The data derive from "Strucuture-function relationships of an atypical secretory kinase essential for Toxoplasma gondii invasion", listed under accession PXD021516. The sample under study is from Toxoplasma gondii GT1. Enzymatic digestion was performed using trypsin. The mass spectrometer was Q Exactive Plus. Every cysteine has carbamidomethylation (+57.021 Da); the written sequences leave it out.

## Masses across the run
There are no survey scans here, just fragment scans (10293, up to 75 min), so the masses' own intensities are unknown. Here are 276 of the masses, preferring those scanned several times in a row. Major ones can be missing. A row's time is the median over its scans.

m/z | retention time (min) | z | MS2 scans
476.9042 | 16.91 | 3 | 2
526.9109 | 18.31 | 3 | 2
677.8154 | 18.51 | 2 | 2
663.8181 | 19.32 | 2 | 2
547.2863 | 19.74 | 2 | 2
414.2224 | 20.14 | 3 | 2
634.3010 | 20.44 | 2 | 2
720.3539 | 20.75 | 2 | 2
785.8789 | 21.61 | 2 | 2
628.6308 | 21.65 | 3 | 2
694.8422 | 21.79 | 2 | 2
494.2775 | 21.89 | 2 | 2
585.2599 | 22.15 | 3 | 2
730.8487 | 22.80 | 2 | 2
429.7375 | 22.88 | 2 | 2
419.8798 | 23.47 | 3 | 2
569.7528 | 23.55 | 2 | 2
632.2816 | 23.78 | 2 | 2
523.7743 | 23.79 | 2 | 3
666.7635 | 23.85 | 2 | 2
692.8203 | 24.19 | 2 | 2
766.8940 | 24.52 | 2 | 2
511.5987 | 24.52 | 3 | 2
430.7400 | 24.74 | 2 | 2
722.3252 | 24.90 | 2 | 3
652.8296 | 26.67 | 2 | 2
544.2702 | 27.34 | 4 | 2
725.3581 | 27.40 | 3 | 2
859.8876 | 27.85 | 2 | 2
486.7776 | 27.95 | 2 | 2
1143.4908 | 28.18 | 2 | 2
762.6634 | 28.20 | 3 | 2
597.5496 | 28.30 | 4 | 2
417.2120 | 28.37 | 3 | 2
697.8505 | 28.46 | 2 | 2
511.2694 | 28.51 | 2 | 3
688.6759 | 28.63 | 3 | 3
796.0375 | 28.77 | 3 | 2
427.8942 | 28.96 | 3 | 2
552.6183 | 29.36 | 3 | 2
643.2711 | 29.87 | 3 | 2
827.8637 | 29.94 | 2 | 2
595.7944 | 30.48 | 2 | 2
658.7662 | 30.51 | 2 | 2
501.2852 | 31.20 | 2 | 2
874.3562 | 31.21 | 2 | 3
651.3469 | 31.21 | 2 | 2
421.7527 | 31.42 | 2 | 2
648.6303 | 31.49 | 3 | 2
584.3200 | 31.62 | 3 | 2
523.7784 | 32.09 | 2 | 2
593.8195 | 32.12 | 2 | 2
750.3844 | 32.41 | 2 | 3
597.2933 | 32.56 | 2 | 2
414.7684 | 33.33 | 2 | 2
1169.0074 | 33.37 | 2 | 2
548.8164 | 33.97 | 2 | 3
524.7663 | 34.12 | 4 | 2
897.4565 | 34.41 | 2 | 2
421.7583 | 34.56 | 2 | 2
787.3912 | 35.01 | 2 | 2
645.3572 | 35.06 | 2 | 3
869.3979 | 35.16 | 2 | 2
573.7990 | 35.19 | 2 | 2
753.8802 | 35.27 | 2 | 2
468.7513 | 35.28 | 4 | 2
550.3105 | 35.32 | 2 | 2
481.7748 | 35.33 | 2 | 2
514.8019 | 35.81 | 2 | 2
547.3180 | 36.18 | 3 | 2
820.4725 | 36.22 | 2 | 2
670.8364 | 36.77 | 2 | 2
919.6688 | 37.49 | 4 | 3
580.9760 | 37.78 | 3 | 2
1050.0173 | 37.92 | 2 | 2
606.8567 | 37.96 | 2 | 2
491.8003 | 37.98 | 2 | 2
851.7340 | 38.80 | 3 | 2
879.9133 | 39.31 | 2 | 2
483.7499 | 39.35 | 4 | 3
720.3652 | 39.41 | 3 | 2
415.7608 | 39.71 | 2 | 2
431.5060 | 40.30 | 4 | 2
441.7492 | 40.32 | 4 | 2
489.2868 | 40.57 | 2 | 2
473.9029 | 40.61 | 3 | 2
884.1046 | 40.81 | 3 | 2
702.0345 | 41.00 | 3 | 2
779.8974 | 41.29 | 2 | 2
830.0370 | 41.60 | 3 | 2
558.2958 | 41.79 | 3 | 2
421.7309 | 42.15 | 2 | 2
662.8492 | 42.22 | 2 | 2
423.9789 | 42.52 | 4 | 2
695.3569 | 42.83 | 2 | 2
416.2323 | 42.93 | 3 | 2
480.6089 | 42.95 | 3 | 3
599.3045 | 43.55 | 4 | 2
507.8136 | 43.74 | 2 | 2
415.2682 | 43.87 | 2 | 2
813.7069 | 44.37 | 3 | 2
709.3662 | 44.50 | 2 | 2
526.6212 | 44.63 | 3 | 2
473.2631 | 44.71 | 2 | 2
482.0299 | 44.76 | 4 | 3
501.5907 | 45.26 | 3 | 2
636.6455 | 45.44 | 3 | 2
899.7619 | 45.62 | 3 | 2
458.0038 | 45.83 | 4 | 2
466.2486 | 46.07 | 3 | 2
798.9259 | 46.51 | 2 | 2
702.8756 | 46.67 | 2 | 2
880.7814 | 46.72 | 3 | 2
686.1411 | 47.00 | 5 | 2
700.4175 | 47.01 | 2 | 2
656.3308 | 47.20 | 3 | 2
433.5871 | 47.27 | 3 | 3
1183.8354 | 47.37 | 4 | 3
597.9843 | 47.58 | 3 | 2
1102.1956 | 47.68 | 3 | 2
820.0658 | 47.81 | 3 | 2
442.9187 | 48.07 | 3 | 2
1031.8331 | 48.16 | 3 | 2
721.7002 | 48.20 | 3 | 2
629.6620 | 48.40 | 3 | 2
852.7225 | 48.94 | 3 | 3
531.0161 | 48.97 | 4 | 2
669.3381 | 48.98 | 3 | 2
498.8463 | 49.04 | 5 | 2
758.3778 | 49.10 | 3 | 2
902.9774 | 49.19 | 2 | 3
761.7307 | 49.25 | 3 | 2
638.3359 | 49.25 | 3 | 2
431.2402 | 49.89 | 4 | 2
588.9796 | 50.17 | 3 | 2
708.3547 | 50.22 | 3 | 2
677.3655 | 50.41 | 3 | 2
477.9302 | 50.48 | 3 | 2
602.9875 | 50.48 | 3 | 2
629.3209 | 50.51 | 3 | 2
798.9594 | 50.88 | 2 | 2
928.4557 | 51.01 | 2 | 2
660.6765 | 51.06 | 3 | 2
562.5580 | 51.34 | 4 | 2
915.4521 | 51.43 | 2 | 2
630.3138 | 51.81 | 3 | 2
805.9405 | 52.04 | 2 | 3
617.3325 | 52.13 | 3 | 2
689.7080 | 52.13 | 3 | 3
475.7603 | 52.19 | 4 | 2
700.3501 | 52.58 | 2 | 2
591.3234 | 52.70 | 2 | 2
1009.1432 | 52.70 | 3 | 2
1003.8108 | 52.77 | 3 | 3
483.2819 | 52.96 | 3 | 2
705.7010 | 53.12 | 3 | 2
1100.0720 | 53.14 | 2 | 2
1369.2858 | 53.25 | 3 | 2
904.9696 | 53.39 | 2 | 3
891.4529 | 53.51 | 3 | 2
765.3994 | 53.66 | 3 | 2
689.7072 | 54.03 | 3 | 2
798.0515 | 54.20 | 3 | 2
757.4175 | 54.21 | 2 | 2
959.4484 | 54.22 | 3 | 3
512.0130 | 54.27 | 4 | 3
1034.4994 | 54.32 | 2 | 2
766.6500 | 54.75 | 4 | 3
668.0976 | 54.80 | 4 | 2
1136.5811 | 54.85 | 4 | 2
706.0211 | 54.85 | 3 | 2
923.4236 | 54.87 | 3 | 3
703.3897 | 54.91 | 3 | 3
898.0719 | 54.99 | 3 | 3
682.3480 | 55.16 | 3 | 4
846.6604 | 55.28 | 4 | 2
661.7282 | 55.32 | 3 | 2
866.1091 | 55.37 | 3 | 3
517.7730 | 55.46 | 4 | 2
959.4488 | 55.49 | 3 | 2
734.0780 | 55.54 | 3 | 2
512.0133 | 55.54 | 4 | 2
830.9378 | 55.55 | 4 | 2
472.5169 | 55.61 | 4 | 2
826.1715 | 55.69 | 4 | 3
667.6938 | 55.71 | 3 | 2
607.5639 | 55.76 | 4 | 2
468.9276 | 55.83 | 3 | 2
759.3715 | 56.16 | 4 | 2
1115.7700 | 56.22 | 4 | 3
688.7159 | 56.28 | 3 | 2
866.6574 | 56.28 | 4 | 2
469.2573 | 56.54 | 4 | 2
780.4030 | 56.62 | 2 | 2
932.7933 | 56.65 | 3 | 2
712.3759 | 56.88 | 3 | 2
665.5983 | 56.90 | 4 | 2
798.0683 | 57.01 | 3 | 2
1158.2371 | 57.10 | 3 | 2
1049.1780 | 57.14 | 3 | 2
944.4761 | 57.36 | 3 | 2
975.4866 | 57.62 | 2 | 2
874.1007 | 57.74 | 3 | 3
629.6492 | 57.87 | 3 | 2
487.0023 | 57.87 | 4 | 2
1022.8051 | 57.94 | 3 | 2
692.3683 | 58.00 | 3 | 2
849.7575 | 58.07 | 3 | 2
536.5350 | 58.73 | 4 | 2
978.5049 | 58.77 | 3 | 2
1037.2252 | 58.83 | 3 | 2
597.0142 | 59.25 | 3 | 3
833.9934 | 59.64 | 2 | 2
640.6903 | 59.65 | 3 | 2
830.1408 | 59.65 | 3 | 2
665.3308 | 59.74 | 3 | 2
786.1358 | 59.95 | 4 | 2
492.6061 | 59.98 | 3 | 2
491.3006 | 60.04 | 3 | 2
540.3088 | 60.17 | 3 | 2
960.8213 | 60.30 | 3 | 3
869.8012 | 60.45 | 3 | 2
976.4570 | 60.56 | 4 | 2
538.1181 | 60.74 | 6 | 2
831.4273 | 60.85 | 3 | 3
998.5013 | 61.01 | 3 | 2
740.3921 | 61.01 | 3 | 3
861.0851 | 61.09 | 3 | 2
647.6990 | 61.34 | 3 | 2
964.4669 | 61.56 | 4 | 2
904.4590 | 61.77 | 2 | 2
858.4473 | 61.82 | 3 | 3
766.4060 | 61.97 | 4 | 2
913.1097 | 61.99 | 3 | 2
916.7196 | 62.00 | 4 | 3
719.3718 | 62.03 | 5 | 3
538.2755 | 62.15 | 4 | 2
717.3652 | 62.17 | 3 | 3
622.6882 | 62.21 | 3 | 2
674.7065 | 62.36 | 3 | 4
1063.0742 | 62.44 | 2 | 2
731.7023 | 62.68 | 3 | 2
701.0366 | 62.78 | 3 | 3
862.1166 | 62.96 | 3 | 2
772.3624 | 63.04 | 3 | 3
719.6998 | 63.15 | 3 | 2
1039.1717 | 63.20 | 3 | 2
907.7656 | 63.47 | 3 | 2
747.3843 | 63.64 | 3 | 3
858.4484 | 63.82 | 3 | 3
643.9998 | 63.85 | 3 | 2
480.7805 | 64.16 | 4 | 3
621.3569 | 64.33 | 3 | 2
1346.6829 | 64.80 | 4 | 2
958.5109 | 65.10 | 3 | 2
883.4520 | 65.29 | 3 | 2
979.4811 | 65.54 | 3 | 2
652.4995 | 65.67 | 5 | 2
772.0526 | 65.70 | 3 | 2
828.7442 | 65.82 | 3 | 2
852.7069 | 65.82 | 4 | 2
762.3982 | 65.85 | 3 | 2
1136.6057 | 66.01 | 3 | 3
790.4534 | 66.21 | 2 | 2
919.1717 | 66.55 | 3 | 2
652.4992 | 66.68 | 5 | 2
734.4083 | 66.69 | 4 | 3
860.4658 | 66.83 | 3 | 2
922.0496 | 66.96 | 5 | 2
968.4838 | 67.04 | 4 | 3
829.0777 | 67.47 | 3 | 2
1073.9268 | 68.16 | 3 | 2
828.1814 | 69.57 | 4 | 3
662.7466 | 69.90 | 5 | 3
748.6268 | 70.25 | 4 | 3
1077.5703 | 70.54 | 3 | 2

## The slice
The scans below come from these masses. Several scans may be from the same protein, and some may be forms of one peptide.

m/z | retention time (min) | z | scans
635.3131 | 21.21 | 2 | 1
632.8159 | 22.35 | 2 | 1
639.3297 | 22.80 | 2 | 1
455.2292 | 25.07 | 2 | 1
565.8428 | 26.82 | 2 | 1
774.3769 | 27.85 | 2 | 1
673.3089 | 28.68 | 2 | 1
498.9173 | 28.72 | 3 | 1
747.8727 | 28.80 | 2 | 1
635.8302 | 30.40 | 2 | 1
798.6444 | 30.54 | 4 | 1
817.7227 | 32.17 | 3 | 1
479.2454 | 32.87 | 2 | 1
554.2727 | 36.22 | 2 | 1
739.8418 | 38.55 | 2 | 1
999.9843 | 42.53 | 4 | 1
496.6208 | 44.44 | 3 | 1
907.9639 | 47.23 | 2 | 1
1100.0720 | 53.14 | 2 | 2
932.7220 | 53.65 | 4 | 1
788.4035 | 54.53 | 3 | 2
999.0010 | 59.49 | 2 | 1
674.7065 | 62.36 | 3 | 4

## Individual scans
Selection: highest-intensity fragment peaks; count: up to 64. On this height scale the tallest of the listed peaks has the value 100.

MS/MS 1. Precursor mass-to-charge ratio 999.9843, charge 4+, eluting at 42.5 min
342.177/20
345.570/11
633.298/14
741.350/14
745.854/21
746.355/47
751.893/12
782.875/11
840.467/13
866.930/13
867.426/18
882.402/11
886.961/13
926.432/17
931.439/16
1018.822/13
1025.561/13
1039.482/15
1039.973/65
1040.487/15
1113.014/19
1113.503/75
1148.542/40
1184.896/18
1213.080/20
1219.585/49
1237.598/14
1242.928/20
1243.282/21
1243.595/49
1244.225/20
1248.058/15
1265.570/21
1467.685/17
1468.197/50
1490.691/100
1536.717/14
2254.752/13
Fragment matches:
y7 741.350
y9 +NA 926.432
y13 1265.570
y13++ 633.298
y16 +PGA 1490.691
y16++ 745.854
y18++ +NK 866.930
y19++ +E 931.439
y21++ +SE 1039.482
y22++ +F 1113.014
y23++ +A 1148.542
y25++ +AQ 1248.058
y30++ 1467.685
y37+++ 1242.928
b4 342.177
b15++ 751.893
b18++ +AQA 886.961
y18++ iso1 867.426
y30++ iso1 1468.197
Potential peptides: {"AAQASQQIQHPAASLAQAFSEENKPGAGPGQNASSSFSAR": "90%"}
Protein: Uncharacterized protein (TGGT1_315270, A0A125YNA2)

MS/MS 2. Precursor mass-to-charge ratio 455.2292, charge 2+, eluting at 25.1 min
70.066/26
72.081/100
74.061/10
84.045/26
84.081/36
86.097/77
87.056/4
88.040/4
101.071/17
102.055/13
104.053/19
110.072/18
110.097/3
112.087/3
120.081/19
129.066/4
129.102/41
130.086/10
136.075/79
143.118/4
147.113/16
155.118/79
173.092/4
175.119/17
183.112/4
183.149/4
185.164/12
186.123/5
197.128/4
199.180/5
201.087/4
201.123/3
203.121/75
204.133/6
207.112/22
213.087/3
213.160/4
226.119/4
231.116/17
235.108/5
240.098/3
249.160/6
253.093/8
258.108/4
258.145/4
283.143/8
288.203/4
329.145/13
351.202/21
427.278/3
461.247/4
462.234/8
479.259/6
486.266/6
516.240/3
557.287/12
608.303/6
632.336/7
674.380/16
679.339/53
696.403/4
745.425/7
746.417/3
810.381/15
Fragment matches:
y1 +K 147.113
y2 +G 204.133
y3 +F 351.202
y4 +Q 479.259
y5 +E 608.303
y6 +A 679.339
y7 +M 810.381
b2 +VM 231.116
y1-H2O 129.102
y1-NH3 130.086
y2-H2O 186.123
y4-H2O 461.247
y4-NH3 462.234
a2 203.121
internal AEQ 329.145
Imm-V 72.081
Imm-E-H2O 84.045
Imm-K-NH3 84.081
Imm-Q 101.071
Imm-E 102.055
Imm-M 104.053
Imm-F 120.081
Potential peptides: {"VMAEQFGK": "99%"}
Protein: Putative peptidase M16, alpha subunit (TGGT1_202680, A0A125YN38)

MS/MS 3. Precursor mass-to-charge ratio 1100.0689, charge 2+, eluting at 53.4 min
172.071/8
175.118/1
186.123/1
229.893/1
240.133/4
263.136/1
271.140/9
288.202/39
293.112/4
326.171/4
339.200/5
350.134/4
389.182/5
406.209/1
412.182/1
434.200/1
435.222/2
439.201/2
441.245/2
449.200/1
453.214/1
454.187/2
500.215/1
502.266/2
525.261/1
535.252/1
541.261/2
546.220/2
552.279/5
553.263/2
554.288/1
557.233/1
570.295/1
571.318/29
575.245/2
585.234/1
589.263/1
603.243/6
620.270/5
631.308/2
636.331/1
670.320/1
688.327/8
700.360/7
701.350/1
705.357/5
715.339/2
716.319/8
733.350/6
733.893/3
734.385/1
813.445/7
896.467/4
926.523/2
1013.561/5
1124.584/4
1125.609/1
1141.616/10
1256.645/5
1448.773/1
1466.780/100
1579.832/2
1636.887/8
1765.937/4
Fragment matches:
y1 +R 175.118
y2 +L 288.202
y5 +PAD 571.318
y6 +E 700.360
y7 +L 813.445
y8 +I 926.523
y9 +S 1013.561
y10 +Q 1141.616
y11 +D 1256.645
y13 +PL 1466.780
y13++ 733.893
y15 +GI 1636.887
y16 +E 1765.937
b2 +GN 172.071
b3 +V 271.140
b4 +Y 434.200
b6 +EG 620.270
b7 +I 733.350
y5-NH3 554.288
y10-NH3 1124.584
y13-H2O 1448.773
b5-NH3 546.220
b6-NH3 603.243
b7-H2O 715.339
b7-NH3 716.319
a4 406.209
a7 705.357
internal VY 263.136
internal YE 293.112
internal PLD 326.171
internal YEG 350.134
internal VYEG 449.200
internal PLDQS 541.261
Potential peptides: {"GNVYEGIPLDQSILEPADLR": "99%"}
Protein: Putative peptidase M16, alpha subunit (TGGT1_202680, A0A125YN38)

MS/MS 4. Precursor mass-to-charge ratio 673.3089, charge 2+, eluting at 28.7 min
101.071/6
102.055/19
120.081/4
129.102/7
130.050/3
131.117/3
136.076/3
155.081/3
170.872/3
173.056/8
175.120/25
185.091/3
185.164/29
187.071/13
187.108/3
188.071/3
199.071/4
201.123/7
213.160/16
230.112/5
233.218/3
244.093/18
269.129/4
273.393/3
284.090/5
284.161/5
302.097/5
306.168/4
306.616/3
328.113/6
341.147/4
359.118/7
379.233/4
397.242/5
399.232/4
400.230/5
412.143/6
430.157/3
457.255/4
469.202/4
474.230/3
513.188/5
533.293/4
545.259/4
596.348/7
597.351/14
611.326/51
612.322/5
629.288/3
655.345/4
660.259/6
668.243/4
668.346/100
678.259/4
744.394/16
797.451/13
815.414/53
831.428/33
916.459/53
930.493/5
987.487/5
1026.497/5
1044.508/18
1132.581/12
Fragment matches:
y1 +R 175.120
y4 +PGA 400.230
y5 +G 457.255
y7 +PG 611.326
y7++ 306.168
y8 +G 668.346
y9 +F 815.414
y10 +T 916.459
y11 +A 987.487
y12 +G 1044.508
b2 +DG 173.056
b3 +E 302.097
b4 +G 359.118
b5 +A 430.157
y12-H2O 1026.497
b3-H2O 284.090
b5-H2O 412.143
b6-H2O 513.188
b7-H2O 660.259
internal GP 155.081
internal GE 187.071
internal GAT 230.112
internal GEG 244.093
Imm-E 102.055
Imm-F 120.081
Potential peptides: {"DGEGATFGPGGPGAR": "99%"}
Protein: Uncharacterized protein (TGGT1_315270, A0A125YNA2)

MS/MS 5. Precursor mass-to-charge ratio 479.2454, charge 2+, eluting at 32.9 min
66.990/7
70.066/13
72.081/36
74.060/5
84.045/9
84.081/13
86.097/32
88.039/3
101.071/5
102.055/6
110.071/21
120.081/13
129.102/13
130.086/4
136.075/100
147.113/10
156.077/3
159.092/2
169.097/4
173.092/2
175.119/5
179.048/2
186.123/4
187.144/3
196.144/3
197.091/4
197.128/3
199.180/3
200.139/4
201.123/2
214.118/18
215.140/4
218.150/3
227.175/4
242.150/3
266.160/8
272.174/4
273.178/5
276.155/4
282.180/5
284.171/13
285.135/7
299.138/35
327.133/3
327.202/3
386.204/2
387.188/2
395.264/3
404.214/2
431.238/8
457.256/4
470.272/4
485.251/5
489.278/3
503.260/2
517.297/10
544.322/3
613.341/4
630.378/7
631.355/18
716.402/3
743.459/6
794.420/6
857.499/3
Fragment matches:
y1 +K 147.113
y2 +H 284.171
y3 +F 431.238
y4 +I 544.322
y5 +S 631.355
y6 +Y 794.420
b2 +YY 327.133
y1-H2O 129.102
y1-NH3 130.086
y2-H2O 266.160
y5-H2O 613.341
a2 299.138
internal SI 201.123
internal FH 285.135
internal SIFH 485.251
Imm-K-NH3 84.081
Imm-L/I 86.097
Imm-H 110.071
Imm-F 120.081
Imm-Y 136.075
Potential peptides: {"YYSIFHK": "99%"}
Protein: NAD/NADP octopine/nopaline dehydrogenase, alpha-helical domain-containing protein (TGGT1_290200, S7VXT3)

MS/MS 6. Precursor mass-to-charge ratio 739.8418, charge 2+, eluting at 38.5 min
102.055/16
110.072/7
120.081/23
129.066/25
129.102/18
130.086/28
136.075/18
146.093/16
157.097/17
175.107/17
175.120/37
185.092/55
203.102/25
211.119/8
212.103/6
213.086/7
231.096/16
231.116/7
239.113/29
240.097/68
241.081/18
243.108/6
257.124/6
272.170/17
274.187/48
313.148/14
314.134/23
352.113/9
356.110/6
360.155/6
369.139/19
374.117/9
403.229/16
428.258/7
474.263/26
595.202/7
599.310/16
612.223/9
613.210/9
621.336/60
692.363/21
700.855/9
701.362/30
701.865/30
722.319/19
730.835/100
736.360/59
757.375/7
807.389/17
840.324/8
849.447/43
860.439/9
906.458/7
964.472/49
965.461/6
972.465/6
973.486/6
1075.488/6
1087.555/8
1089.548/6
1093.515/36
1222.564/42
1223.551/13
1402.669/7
Fragment matches:
y1 +R 175.120
y2 +V 274.187
y3 +E 403.229
y4 +A 474.263
y5 +F 621.336
y6 +D 736.360
y7 +L 849.447
y8 +D 964.472
y9 +E 1093.515
y10 +E 1222.564
b2 +QQ 257.124
b2-H2O 239.113
b2-NH3 240.097
b3-NH3 369.139
b5-H2O 612.223
b5-NH3 613.210
precursor-H2O++ 730.835
internal EED-H2O 356.110
internal EED 374.117
Imm-E 102.055
Imm-F 120.081
Potential peptides: {"QQEEDLDFAEVR": "99%"}
Protein: Uncharacterized protein (TGGT1_315270, A0A125YNA2)

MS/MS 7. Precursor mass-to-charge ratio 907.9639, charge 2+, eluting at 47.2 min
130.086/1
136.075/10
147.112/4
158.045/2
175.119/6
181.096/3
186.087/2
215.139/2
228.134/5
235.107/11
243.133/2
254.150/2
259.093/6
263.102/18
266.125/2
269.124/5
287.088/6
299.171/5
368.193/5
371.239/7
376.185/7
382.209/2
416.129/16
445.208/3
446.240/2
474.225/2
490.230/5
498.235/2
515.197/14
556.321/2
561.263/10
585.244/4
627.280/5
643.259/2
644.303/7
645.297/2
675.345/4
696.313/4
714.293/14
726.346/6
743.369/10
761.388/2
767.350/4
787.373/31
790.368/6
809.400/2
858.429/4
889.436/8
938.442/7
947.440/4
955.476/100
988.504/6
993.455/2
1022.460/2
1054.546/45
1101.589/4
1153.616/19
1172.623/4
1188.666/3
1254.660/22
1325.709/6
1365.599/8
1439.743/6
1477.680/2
Fragment matches:
y1 +R 175.119
y3 +PV 371.239
y5 +GQ 556.321
y8 +GNM 858.429
y9 +P 955.476
y10 +V 1054.546
y11 +V 1153.616
y12 +T 1254.660
y13 +A 1325.709
y14 +N 1439.743
b2 +DF 263.102
b3 +L 376.185
b4 +N 490.230
b5 +A 561.263
b7 +TV 761.388
y9-NH3 938.442
b6-H2O 644.303
b6-NH3 645.297
b7-H2O 743.369
a2 235.107
internal NA 186.087
internal LN 228.134
internal VPG 254.150
internal PGN 269.124
internal LNA 299.171
internal VPGN 368.193
internal GQPV 382.209
internal FLNA 446.240
internal PGNMGQ 585.244
Potential peptides: {"DFLNATVVPGNMGQPVR": "99%"}
Protein: NAD/NADP octopine/nopaline dehydrogenase, alpha-helical domain-containing protein (TGGT1_290200, S7VXT3)

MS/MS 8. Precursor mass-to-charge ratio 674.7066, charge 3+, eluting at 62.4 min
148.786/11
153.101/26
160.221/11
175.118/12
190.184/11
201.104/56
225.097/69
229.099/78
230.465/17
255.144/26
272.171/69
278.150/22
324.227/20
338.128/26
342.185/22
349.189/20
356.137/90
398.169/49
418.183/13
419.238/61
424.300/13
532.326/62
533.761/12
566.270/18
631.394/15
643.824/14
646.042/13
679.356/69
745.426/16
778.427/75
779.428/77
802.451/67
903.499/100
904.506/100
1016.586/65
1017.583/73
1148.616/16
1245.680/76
Fragment matches:
y1 +R 175.118
y2 +P 272.171
y3 +F 419.238
y4 +L 532.326
y5 +V 631.394
y6 +N 745.426
y7 +G 802.451
y8 +T 903.499
y9 +L 1016.586
b2 +SH 225.097
b3 +M 356.137
b5 +PL 566.270
b6 +L 679.356
b7 +V 778.427
y2-NH3 255.144
b3-H2O 338.128
internal MP-CO 201.104
internal MP 229.099
internal PLL 324.227
internal MPL 342.185
y8 iso1 904.506
y9 iso1 1017.583
Potential peptides: {"SHMPLLVPMLTGNVLFPR": "99%"}
Protein: Putative peptidase M16, alpha subunit (TGGT1_202680, A0A125YN38)

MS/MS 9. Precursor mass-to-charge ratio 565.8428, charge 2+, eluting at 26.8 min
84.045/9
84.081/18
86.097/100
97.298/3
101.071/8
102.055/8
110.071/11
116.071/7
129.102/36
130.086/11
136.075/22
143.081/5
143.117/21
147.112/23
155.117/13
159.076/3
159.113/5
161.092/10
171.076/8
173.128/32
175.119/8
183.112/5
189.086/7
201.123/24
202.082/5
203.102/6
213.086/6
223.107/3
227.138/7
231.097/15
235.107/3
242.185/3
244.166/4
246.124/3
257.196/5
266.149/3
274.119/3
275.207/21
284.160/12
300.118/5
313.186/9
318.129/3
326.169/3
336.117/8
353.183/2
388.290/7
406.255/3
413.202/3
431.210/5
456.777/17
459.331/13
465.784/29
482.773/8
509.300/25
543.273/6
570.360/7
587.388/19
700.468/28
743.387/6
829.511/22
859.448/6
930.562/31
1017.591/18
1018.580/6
Fragment matches:
y1 +K 147.112
y2 +K 275.207
y3 +I 388.290
y4 +A 459.331
y5 +Q 587.388
y6 +L 700.468
y7 +E 829.511
y8 +T 930.562
y8++ 465.784
y9 +S 1017.591
y9++ 509.300
b2 +LS 201.123
b4 +TE 431.210
b7 +LQA 743.387
y1-H2O 129.102
y1-NH3 130.086
y2-H2O 257.196
y5-NH3 570.360
y7-H2O++ 406.255
y8-H2O++ 456.777
b2-H2O 183.112
b3-H2O 284.160
b4-H2O 413.202
a2 173.128
internal ST-CO 161.092
internal ST-H2O 171.076
internal ST 189.086
internal TE-CO 203.102
internal TE-H2O 213.086
internal TE 231.097
internal IK 242.185
internal STE-H2O 300.118
internal LQA 313.186
internal STE 318.129
Imm-E-H2O 84.045
Imm-K-NH3 84.081
Imm-L/I 86.097
Imm-Q 101.071
Imm-E 102.055
Potential peptides: {"LSTELQAIKK": "99%"}
Protein: NAD/NADP octopine/nopaline dehydrogenase, alpha-helical domain-containing protein (TGGT1_290200, S7VXT3)

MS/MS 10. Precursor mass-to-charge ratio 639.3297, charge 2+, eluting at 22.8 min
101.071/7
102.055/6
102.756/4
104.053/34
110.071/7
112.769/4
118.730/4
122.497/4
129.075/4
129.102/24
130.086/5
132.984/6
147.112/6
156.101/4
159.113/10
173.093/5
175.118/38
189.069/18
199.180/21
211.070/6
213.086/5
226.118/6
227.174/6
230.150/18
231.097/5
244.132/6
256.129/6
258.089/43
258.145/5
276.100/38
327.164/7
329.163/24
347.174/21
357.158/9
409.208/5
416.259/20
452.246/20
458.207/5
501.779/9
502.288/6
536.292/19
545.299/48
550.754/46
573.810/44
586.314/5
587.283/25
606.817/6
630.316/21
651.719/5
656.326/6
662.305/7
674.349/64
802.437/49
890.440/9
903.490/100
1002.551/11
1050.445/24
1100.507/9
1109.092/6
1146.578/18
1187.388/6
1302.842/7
Fragment matches:
y1 +R 175.118
y3 +LQ 416.259
y4 +E 545.299
y5 +E 674.349
y6 +K 802.437
y7 +T 903.490
y7++ 452.246
y8 +V 1002.551
y8++ 501.779
y10++ +GS 573.810
b2 +MG 189.069
b3 +S 276.100
y5-H2O 656.326
y5-NH3++ 329.163
y9-H2O++ 536.292
b3-H2O 258.089
b4-H2O 357.158
b5-H2O 458.207
b6-NH3 587.283
precursor-H2O++ 630.316
internal TK 230.150
internal KE 258.145
Imm-Q 101.071
Imm-E 102.055
Imm-M 104.053
Potential peptides: {"MGSVTKEELQR": "99%"}
Protein: Putative peptidase M16, alpha subunit (TGGT1_202680, A0A125YN38)

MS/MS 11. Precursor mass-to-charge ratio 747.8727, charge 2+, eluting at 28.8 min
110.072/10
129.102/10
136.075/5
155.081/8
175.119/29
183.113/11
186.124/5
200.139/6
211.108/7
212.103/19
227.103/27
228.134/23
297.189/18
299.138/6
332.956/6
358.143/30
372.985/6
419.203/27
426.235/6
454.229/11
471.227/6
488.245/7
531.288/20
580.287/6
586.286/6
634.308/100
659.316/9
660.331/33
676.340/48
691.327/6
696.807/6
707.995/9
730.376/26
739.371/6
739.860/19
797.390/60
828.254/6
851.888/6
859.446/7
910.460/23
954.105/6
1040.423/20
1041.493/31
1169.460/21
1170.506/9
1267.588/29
Fragment matches:
y1 +R 175.119
y5 531.288
y6 +E 660.331
y7 +H 797.390
y11++ 634.308
y12++ +N 691.327
b2 +LN 228.134
b4 +PE 454.229
b2-NH3 211.108
a2 200.139
a3 297.189
a4 426.235
internal NP 212.103
internal PE 227.103
internal PEM 358.143
internal PEMI 471.227
Imm-H 110.072
Potential peptides: {"LNPEMIHETSAPR": "99%"}
Protein: NAD/NADP octopine/nopaline dehydrogenase, alpha-helical domain-containing protein (TGGT1_290200, S7VXT3)

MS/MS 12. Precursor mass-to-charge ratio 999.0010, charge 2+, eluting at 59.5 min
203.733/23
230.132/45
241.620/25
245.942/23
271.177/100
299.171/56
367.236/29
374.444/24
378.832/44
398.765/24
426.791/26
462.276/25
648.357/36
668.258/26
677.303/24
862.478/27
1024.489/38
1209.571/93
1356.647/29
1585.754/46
Fragment matches:
y4 462.276
y5 +W 648.357
y9 1024.489
y11 +GQ 1209.571
y12 +F 1356.647
y15 +GTA 1585.754
b4 299.171
a4 271.177
Potential peptides: {"AGGIIGTAFGQGGFDWAMLK": "90%"}
Protein: NAD/NADP octopine/nopaline dehydrogenase, alpha-helical domain-containing protein (TGGT1_290200, S7VXT3)

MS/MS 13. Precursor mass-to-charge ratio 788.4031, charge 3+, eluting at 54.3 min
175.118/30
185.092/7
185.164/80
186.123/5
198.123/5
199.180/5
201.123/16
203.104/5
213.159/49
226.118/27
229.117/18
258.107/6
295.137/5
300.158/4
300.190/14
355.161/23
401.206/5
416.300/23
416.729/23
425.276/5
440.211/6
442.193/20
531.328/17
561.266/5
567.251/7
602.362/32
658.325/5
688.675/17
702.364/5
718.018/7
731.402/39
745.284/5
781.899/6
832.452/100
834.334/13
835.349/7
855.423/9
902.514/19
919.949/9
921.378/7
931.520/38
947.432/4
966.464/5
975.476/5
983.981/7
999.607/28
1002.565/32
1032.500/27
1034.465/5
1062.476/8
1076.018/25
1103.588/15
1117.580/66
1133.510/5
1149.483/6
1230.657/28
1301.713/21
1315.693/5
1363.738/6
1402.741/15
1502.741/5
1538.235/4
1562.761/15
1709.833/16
Fragment matches:
y1 +R 175.118
y3 +IK 416.300
y4 +D 531.328
y5 +A 602.362
y6 +E 731.402
y7 +T 832.452
y7++ 416.729
y8 +V 931.520
y9 +A 1002.565
y10 +D 1117.580
y11 +I 1230.657
y12 +A 1301.713
y13 +T 1402.741
y14 +C 1562.761
y14++ 781.899
y15 +F 1709.833
y15++ 855.423
y16++ +E 919.949
y17++ +Q 983.981
y18++ +P 1032.500
y18+++ 688.675
y19++ +S 1076.018
b2 +VI 213.159
b3 +S 300.190
b9 1062.476
b10 +A 1133.510
y17-NH3++ 975.476
a2 185.164
internal SP 185.092
internal PQ-CO 198.123
internal IS 201.123
internal PQ 226.118
internal ID 229.117
internal QE 258.107
internal PQE 355.161
internal SPQE 442.193
Potential peptides: {"VISPQEFCTAIDAVTEADIKR": "99%"}
Protein: Putative peptidase M16, alpha subunit (TGGT1_202680, A0A125YN38)

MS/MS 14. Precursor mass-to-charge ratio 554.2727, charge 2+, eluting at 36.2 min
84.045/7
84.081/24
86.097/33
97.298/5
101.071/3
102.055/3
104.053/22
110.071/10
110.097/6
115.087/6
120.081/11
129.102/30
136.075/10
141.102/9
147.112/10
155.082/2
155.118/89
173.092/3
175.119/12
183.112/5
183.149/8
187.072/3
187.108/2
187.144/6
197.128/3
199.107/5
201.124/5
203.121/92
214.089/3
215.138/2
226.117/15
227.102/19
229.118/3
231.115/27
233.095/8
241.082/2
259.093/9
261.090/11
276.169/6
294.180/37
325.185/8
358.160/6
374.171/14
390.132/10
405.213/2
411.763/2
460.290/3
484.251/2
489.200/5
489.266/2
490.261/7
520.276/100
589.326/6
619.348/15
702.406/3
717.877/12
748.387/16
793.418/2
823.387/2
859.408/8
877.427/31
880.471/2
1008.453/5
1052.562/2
Fragment matches:
y1 +K 147.112
y2 +F 294.180
y4 +PE 520.276
y5 +V 619.348
y6 +E 748.387
y7 +E 877.427
b2 +VM 231.115
b4 +EE 489.200
y1-H2O 129.102
y2-H2O 276.169
y3-H2O 405.213
a2 203.121
internal VP 197.128
internal PE-CO 199.107
internal EV-CO 201.124
internal PE 227.102
internal EV 229.118
internal ME-CO 233.095
internal EE-H2O 241.082
internal EE 259.093
internal ME 261.090
internal EEV 358.160
internal PEF 374.171
internal MEE 390.132
Imm-E-H2O 84.045
Imm-K-NH3 84.081
Imm-E 102.055
Imm-M 104.053
Imm-F 120.081
Potential peptides: {"VMEEVPEFK": "99%"}
Protein: Putative peptidase M16, alpha subunit (TGGT1_202680, A0A125YN38)

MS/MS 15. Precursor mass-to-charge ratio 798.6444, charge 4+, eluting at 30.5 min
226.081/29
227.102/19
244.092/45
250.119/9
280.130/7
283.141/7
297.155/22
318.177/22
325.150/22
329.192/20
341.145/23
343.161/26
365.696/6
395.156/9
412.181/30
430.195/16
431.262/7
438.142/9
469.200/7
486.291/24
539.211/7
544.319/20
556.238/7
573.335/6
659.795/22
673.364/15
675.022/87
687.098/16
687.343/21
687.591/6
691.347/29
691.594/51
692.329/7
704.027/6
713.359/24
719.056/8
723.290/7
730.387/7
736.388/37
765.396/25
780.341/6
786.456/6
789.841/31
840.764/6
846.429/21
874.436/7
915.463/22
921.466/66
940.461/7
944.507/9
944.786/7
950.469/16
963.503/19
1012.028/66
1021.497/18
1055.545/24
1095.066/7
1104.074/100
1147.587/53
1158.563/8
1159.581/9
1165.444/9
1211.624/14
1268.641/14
Fragment matches:
y3 +PGR 329.192
y5 +SK 544.319
y6 +E 673.364
y9 +SAL 944.507
y18++ 963.503
y19++ +P 1012.028
y19+++ 675.022
y20++ +S 1055.545
y20+++ 704.027
y21++ +P 1104.074
y21+++ 736.388
y22++ +S 1147.587
y22+++ 765.396
y24++ +GA 1211.624
y25++ +N 1268.641
y27+++ +PE 921.466
y28+++ +S 950.469
y30+++ +NV 1021.497
b2 +EN 244.092
b3 +V 343.161
b4 +S 430.195
y21-H2O++ 1095.066
b2-H2O 226.081
b3-H2O 325.150
b4-H2O 412.181
internal PE 227.102
internal PEN 341.145
internal PENGA 469.200
internal PENGAS 556.238
Potential peptides: {"ENVSPENGASPSPPSSRPLESQSALESKPGR": "99%"}
Protein: Uncharacterized protein (TGGT1_315270, A0A125YNA2)

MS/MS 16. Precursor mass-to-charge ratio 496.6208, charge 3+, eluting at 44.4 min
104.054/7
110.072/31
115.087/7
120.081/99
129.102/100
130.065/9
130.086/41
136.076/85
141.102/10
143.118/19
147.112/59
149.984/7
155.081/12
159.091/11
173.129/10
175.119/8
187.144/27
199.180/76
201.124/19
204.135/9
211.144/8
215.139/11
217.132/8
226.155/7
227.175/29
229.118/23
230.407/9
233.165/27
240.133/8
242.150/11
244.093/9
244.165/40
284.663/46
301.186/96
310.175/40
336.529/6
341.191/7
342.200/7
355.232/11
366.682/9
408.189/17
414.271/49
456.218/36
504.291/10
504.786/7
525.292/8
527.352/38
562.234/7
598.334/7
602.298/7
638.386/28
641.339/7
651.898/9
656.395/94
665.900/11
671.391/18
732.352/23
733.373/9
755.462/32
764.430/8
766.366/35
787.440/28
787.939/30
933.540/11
Fragment matches:
y1 +K 147.112
y2 +P 244.165
y3 +G 301.186
y4 +I 414.271
y5 +L 527.352
y6 +E 656.395
y7 +V 755.462
b2 +II 227.175
b3 +Q 355.232
y1-H2O 129.102
y1-NH3 130.086
y2-H2O 226.155
y6-H2O 638.386
a2 199.180
internal GP 155.081
internal VE-CO 201.124
internal VE 229.118
internal IQ 242.150
internal VEL 342.200
Imm-Y 136.076
Potential peptides: {"IIQYGSAVELIGPK": "99%"}
Protein: NAD/NADP octopine/nopaline dehydrogenase, alpha-helical domain-containing protein (TGGT1_290200, S7VXT3)

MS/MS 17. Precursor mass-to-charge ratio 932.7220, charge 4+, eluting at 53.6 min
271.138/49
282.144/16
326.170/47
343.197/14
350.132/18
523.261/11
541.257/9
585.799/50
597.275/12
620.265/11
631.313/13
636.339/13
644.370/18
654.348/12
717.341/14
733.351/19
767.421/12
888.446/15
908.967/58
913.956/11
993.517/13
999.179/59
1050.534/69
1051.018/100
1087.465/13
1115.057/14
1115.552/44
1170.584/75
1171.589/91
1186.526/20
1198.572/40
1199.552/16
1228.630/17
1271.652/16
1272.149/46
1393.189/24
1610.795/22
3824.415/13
Against scan 3, the neutral mass is about 1528.74 Da heavier. The peaks in common include that scan's b3, b6 and b7.
Fragment matches:
y8+++ 326.170
y10 +PP 1170.584
y10++ 585.799
y15++ 908.967
y18++ +PAD 1050.534
y19++ +E 1115.057
y20++ +L 1171.589
y22++ +SI 1271.652
y24++ +DQ 1393.189
y26+++ +PL 999.179
b3 +GNV 271.138
b6 +YEG 620.265
b7 +I 733.351
b15-H2O 1610.795
internal YEG 350.132
internal PLDQSI 654.348
y22++ iso1 1272.149
Potential peptides: {"GNVYEGIPLDQSILEPADLRDYVPPHSNIQYSK": "90%"}
Protein: Putative peptidase M16, alpha subunit (TGGT1_202680, A0A125YN38)

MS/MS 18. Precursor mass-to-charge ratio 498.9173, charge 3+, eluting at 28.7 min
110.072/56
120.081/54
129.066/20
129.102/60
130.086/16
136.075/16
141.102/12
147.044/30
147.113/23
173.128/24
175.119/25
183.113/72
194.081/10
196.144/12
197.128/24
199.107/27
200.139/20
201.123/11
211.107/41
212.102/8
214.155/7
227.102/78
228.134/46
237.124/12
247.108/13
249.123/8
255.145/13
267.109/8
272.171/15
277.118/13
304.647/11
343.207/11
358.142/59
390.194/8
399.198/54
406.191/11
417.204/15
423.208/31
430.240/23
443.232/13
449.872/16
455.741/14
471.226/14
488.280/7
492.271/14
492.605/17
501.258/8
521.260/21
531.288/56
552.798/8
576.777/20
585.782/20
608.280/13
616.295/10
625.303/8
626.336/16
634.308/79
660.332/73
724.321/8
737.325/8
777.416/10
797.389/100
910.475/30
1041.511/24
Same neutral mass as scan 11, at another charge and at about the same time. The peaks in common include that scan's b2, y1, y5, y6, y7 and y11++.
Fragment matches:
y1 +R 175.119
y2 +P 272.171
y3 +A 343.207
y4 +S 430.240
y5 +T 531.288
y6 +E 660.332
y7 +H 797.389
y7++ 399.198
y8 +I 910.475
y8++ 455.741
y9 +M 1041.511
y9++ 521.260
y10++ +E 585.782
y11++ +P 634.308
y11+++ 423.208
b2 +LN 228.134
b10++ 576.777
y2-NH3 255.145
y7-H2O++ 390.194
y11-H2O++ 625.303
b2-NH3 211.107
a2 200.139
internal PE-CO 199.107
internal NP 212.102
internal PE 227.102
internal HE 267.109
internal PEM 358.142
internal PEMI 471.226
internal PEMIHE 737.325
Imm-H 110.072
Potential peptides: {"LNPEMIHETSAPR": "99%"}
Protein: NAD/NADP octopine/nopaline dehydrogenase, alpha-helical domain-containing protein (TGGT1_290200, S7VXT3)

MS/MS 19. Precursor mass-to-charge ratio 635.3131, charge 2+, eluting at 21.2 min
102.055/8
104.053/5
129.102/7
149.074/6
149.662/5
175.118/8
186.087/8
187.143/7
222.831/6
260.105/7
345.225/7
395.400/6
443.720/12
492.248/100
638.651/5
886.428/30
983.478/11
Fragment matches:
y1 +R 175.118
y3 +LG 345.225
y10 886.428
y10++ 443.720
y11 +P 983.478
y11++ 492.248
b2 +AN 186.087
Potential peptides: {"ANTPPAGGSGDLGR": "90%"}
Protein: Uncharacterized protein (TGGT1_315270, A0A125YNA2)

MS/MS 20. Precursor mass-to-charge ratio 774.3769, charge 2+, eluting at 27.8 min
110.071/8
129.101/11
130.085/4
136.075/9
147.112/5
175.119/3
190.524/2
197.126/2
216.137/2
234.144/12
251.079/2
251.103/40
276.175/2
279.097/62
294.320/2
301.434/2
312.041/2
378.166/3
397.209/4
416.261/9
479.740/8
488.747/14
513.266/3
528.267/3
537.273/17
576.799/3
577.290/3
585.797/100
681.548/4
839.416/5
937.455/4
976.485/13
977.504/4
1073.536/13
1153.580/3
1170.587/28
Fragment matches:
y1 +K 147.112
y2 +S 234.144
y3 +Y 397.209
y7 839.416
y8 +H 976.485
y8++ 488.747
y9 +P 1073.536
y9++ 537.273
y10 +P 1170.587
y10++ 585.797
b2 +DY 279.097
b3 +V 378.166
y1-H2O 129.101
y1-NH3 130.085
y2-H2O 216.137
y8-H2O++ 479.740
y9-H2O++ 528.267
y10-NH3 1153.580
y10-H2O++ 576.799
y10-NH3++ 577.290
a2 251.103
internal VP 197.126
Imm-H 110.071
Imm-Y 136.075
Potential peptides: {"DYVPPHSNIQYSK": "99%"}
Protein: Putative peptidase M16, alpha subunit (TGGT1_202680, A0A125YN38)

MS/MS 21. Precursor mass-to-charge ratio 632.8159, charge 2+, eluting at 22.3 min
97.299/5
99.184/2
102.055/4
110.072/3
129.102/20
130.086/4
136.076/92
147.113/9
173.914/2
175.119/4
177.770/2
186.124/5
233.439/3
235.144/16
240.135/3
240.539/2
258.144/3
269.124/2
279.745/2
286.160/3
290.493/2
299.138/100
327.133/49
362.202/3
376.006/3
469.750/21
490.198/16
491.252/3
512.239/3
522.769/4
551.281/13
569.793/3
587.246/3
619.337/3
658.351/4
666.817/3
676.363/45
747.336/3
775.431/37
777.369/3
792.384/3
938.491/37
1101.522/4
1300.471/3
Fragment matches:
y1 +K 147.113
y3 +NT 362.202
y4 +E 491.252
y5 +K 619.337
y6 +G 676.363
y7 +V 775.431
y8 +Y 938.491
y8++ 469.750
y9++ +Y 551.281
b2 +YY 327.133
b3 +Y 490.198
y1-H2O 129.102
y1-NH3 130.086
y6-H2O 658.351
a2 299.138
internal GK 186.124
internal KE-H2O 240.135
internal KE 258.144
Imm-E 102.055
Imm-Y 136.076
Potential peptides: {"YYYVGKENTK": "99%"}
Protein: Putative peptidase M16, alpha subunit (TGGT1_202680, A0A125YN38)

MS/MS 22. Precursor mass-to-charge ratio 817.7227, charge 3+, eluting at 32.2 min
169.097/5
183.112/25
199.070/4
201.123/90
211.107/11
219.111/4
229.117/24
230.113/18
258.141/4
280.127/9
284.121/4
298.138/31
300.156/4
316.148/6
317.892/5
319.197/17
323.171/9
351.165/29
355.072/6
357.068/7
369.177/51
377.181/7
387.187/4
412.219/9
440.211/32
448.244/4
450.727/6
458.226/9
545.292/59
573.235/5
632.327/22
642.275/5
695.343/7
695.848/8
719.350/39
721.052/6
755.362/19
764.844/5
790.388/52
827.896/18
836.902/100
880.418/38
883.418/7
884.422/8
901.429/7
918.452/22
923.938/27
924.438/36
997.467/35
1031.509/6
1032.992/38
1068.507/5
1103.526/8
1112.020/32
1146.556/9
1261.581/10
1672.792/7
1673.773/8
Fragment matches:
y3 +TAK 319.197
y4 +E 448.244
y5 +P 545.292
y6 +S 632.327
y7 +S 719.350
y8 +A 790.388
y9 +Q 918.452
y11 +DL 1146.556
y12 +D 1261.581
y13++ +K 695.343
y16 +PGE 1672.792
y16++ 836.902
y17++ +S 880.418
y18++ +S 923.938
y19++ +F 997.467
y20++ +A 1032.992
y21++ +A 1068.507
y22++ +S 1112.020
b2 +EV 229.117
b3 +S 316.148
b4 +A 387.187
b5 +A 458.226
y9-NH3 901.429
y9-H2O++ 450.727
y16-H2O++ 827.896
y22-NH3++ 1103.526
b2-H2O 211.107
b3-H2O 298.138
b4-H2O 369.177
b5-H2O 440.211
a2 201.123
internal AF 219.111
internal SAA 230.113
internal PGE 284.121
internal SAAF 377.181
internal PGEK 412.219
internal PGEKDD 642.275
y13++ iso1 695.848
y18++ iso1 924.438
Potential peptides: {"EVSAAFSSPGEKDDLQASSPETAK": "99%"}
Protein: Uncharacterized protein (TGGT1_315270, A0A125YNA2)

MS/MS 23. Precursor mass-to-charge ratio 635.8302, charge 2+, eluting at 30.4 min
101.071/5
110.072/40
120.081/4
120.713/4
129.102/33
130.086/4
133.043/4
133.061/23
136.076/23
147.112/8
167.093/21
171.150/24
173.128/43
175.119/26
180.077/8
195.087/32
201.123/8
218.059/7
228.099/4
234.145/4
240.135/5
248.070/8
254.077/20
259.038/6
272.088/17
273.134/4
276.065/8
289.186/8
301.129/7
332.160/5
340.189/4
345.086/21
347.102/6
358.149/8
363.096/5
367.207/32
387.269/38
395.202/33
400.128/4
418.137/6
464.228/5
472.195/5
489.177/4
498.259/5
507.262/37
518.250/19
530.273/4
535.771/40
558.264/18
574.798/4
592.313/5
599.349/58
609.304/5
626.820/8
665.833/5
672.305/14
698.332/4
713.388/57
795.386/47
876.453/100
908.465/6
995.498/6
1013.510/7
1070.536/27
Fragment matches:
y1 +R 175.119
y3 +VI 387.269
y5 +PD 599.349
y6 +N 713.388
y7 +Y 876.453
y8 +H 1013.510
y8++ 507.262
y9 +G 1070.536
y9++ 535.771
y10++ +L 592.313
b2 +SL 201.123
b4 +GH 395.202
b5 +Y 558.264
b6 +N 672.305
y8-H2O 995.498
y8-H2O++ 498.259
b3-H2O 240.135
a2 173.128
a4 367.207
a5 530.273
precursor-H2O++ 626.820
internal GH-CO 167.093
internal GH 195.087
internal HY-CO 273.134
internal HY 301.129
internal GHY 358.149
internal GHYN 472.195
Imm-H 110.072
Imm-Y 136.076
Potential peptides: {"SLGHYNPDVIR": "99%"}
Protein: Putative peptidase M16, alpha subunit (TGGT1_202680, A0A125YN38)

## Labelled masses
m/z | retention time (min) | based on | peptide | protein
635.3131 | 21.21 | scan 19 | ANTPPAGGSGDLGR | Uncharacterized protein (A0A125YNA2)
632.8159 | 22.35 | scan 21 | YYYVGKENTK | Putative peptidase M16, alpha subunit (A0A125YN38)
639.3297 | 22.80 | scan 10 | MGSVTKEELQR | Putative peptidase M16, alpha subunit (A0A125YN38)
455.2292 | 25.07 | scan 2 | VMAEQFGK | Putative peptidase M16, alpha subunit (A0A125YN38)
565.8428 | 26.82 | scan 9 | LSTELQAIKK | NAD/NADP octopine/nopaline dehydrogenase, alpha-helical domain-containing protein (S7VXT3)
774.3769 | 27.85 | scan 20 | DYVPPHSNIQYSK | Putative peptidase M16, alpha subunit (A0A125YN38)
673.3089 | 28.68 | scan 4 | DGEGATFGPGGPGAR | Uncharacterized protein (A0A125YNA2)
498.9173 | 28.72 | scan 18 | LNPEMIHETSAPR | NAD/NADP octopine/nopaline dehydrogenase, alpha-helical domain-containing protein (S7VXT3)
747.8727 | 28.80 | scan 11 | LNPEMIHETSAPR | NAD/NADP octopine/nopaline dehydrogenase, alpha-helical domain-containing protein (S7VXT3)
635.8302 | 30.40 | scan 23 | SLGHYNPDVIR | Putative peptidase M16, alpha subunit (A0A125YN38)
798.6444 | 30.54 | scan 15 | ENVSPENGASPSPPSSRPLESQSALESKPGR | Uncharacterized protein (A0A125YNA2)
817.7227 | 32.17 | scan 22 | EVSAAFSSPGEKDDLQASSPETAK | Uncharacterized protein (A0A125YNA2)
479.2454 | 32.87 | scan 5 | YYSIFHK | NAD/NADP octopine/nopaline dehydrogenase, alpha-helical domain-containing protein (S7VXT3)
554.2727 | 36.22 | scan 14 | VMEEVPEFK | Putative peptidase M16, alpha subunit (A0A125YN38)
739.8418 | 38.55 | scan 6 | QQEEDLDFAEVR | Uncharacterized protein (A0A125YNA2)
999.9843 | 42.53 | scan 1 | AAQASQQIQHPAASLAQAFSEENKPGAGPGQNASSSFSAR | Uncharacterized protein (A0A125YNA2)
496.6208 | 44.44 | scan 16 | IIQYGSAVELIGPK | NAD/NADP octopine/nopaline dehydrogenase, alpha-helical domain-containing protein (S7VXT3)
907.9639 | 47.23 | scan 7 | DFLNATVVPGNMGQPVR | NAD/NADP octopine/nopaline dehydrogenase, alpha-helical domain-containing protein (S7VXT3)
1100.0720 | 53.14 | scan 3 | GNVYEGIPLDQSILEPADLR | Putative peptidase M16, alpha subunit (A0A125YN38)
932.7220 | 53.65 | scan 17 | GNVYEGIPLDQSILEPADLRDYVPPHSNIQYSK | Putative peptidase M16, alpha subunit (A0A125YN38)
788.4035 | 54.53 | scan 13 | VISPQEFCTAIDAVTEADIKR | Putative peptidase M16, alpha subunit (A0A125YN38)
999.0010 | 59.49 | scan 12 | AGGIIGTAFGQGGFDWAMLK | NAD/NADP octopine/nopaline dehydrogenase, alpha-helical domain-containing protein (S7VXT3)
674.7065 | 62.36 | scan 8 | SHMPLLVPMLTGNVLFPR | Putative peptidase M16, alpha subunit (A0A125YN38)

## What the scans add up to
- Scans 1, 4, 6, 15, 19 and 22: 6 peptides of Uncharacterized protein (TGGT1_315270, A0A125YNA2). These scans cover residues 73-87, 148-161, 172-183, 250-280, 360-383 and 413-452 of its 780 residues.
- Scans 2, 3, 8, 10, 13, 14, 17, 20, 21 and 23: 10 peptides of Putative peptidase M16, alpha subunit (TGGT1_202680, A0A125YN38). These scans cover residues 84-135, 221-238, 290-300, 454-472 and 505-525 of its 563 residues.
- Scans 5, 7, 9, 11, 12, 16 and 18: 6 peptides of NAD/NADP octopine/nopaline dehydrogenase, alpha-helical domain-containing protein (TGGT1_290200, S7VXT3). These scans cover residues 119-138, 164-194, 228-234, 265-274 and 388-400 of its 435 residues.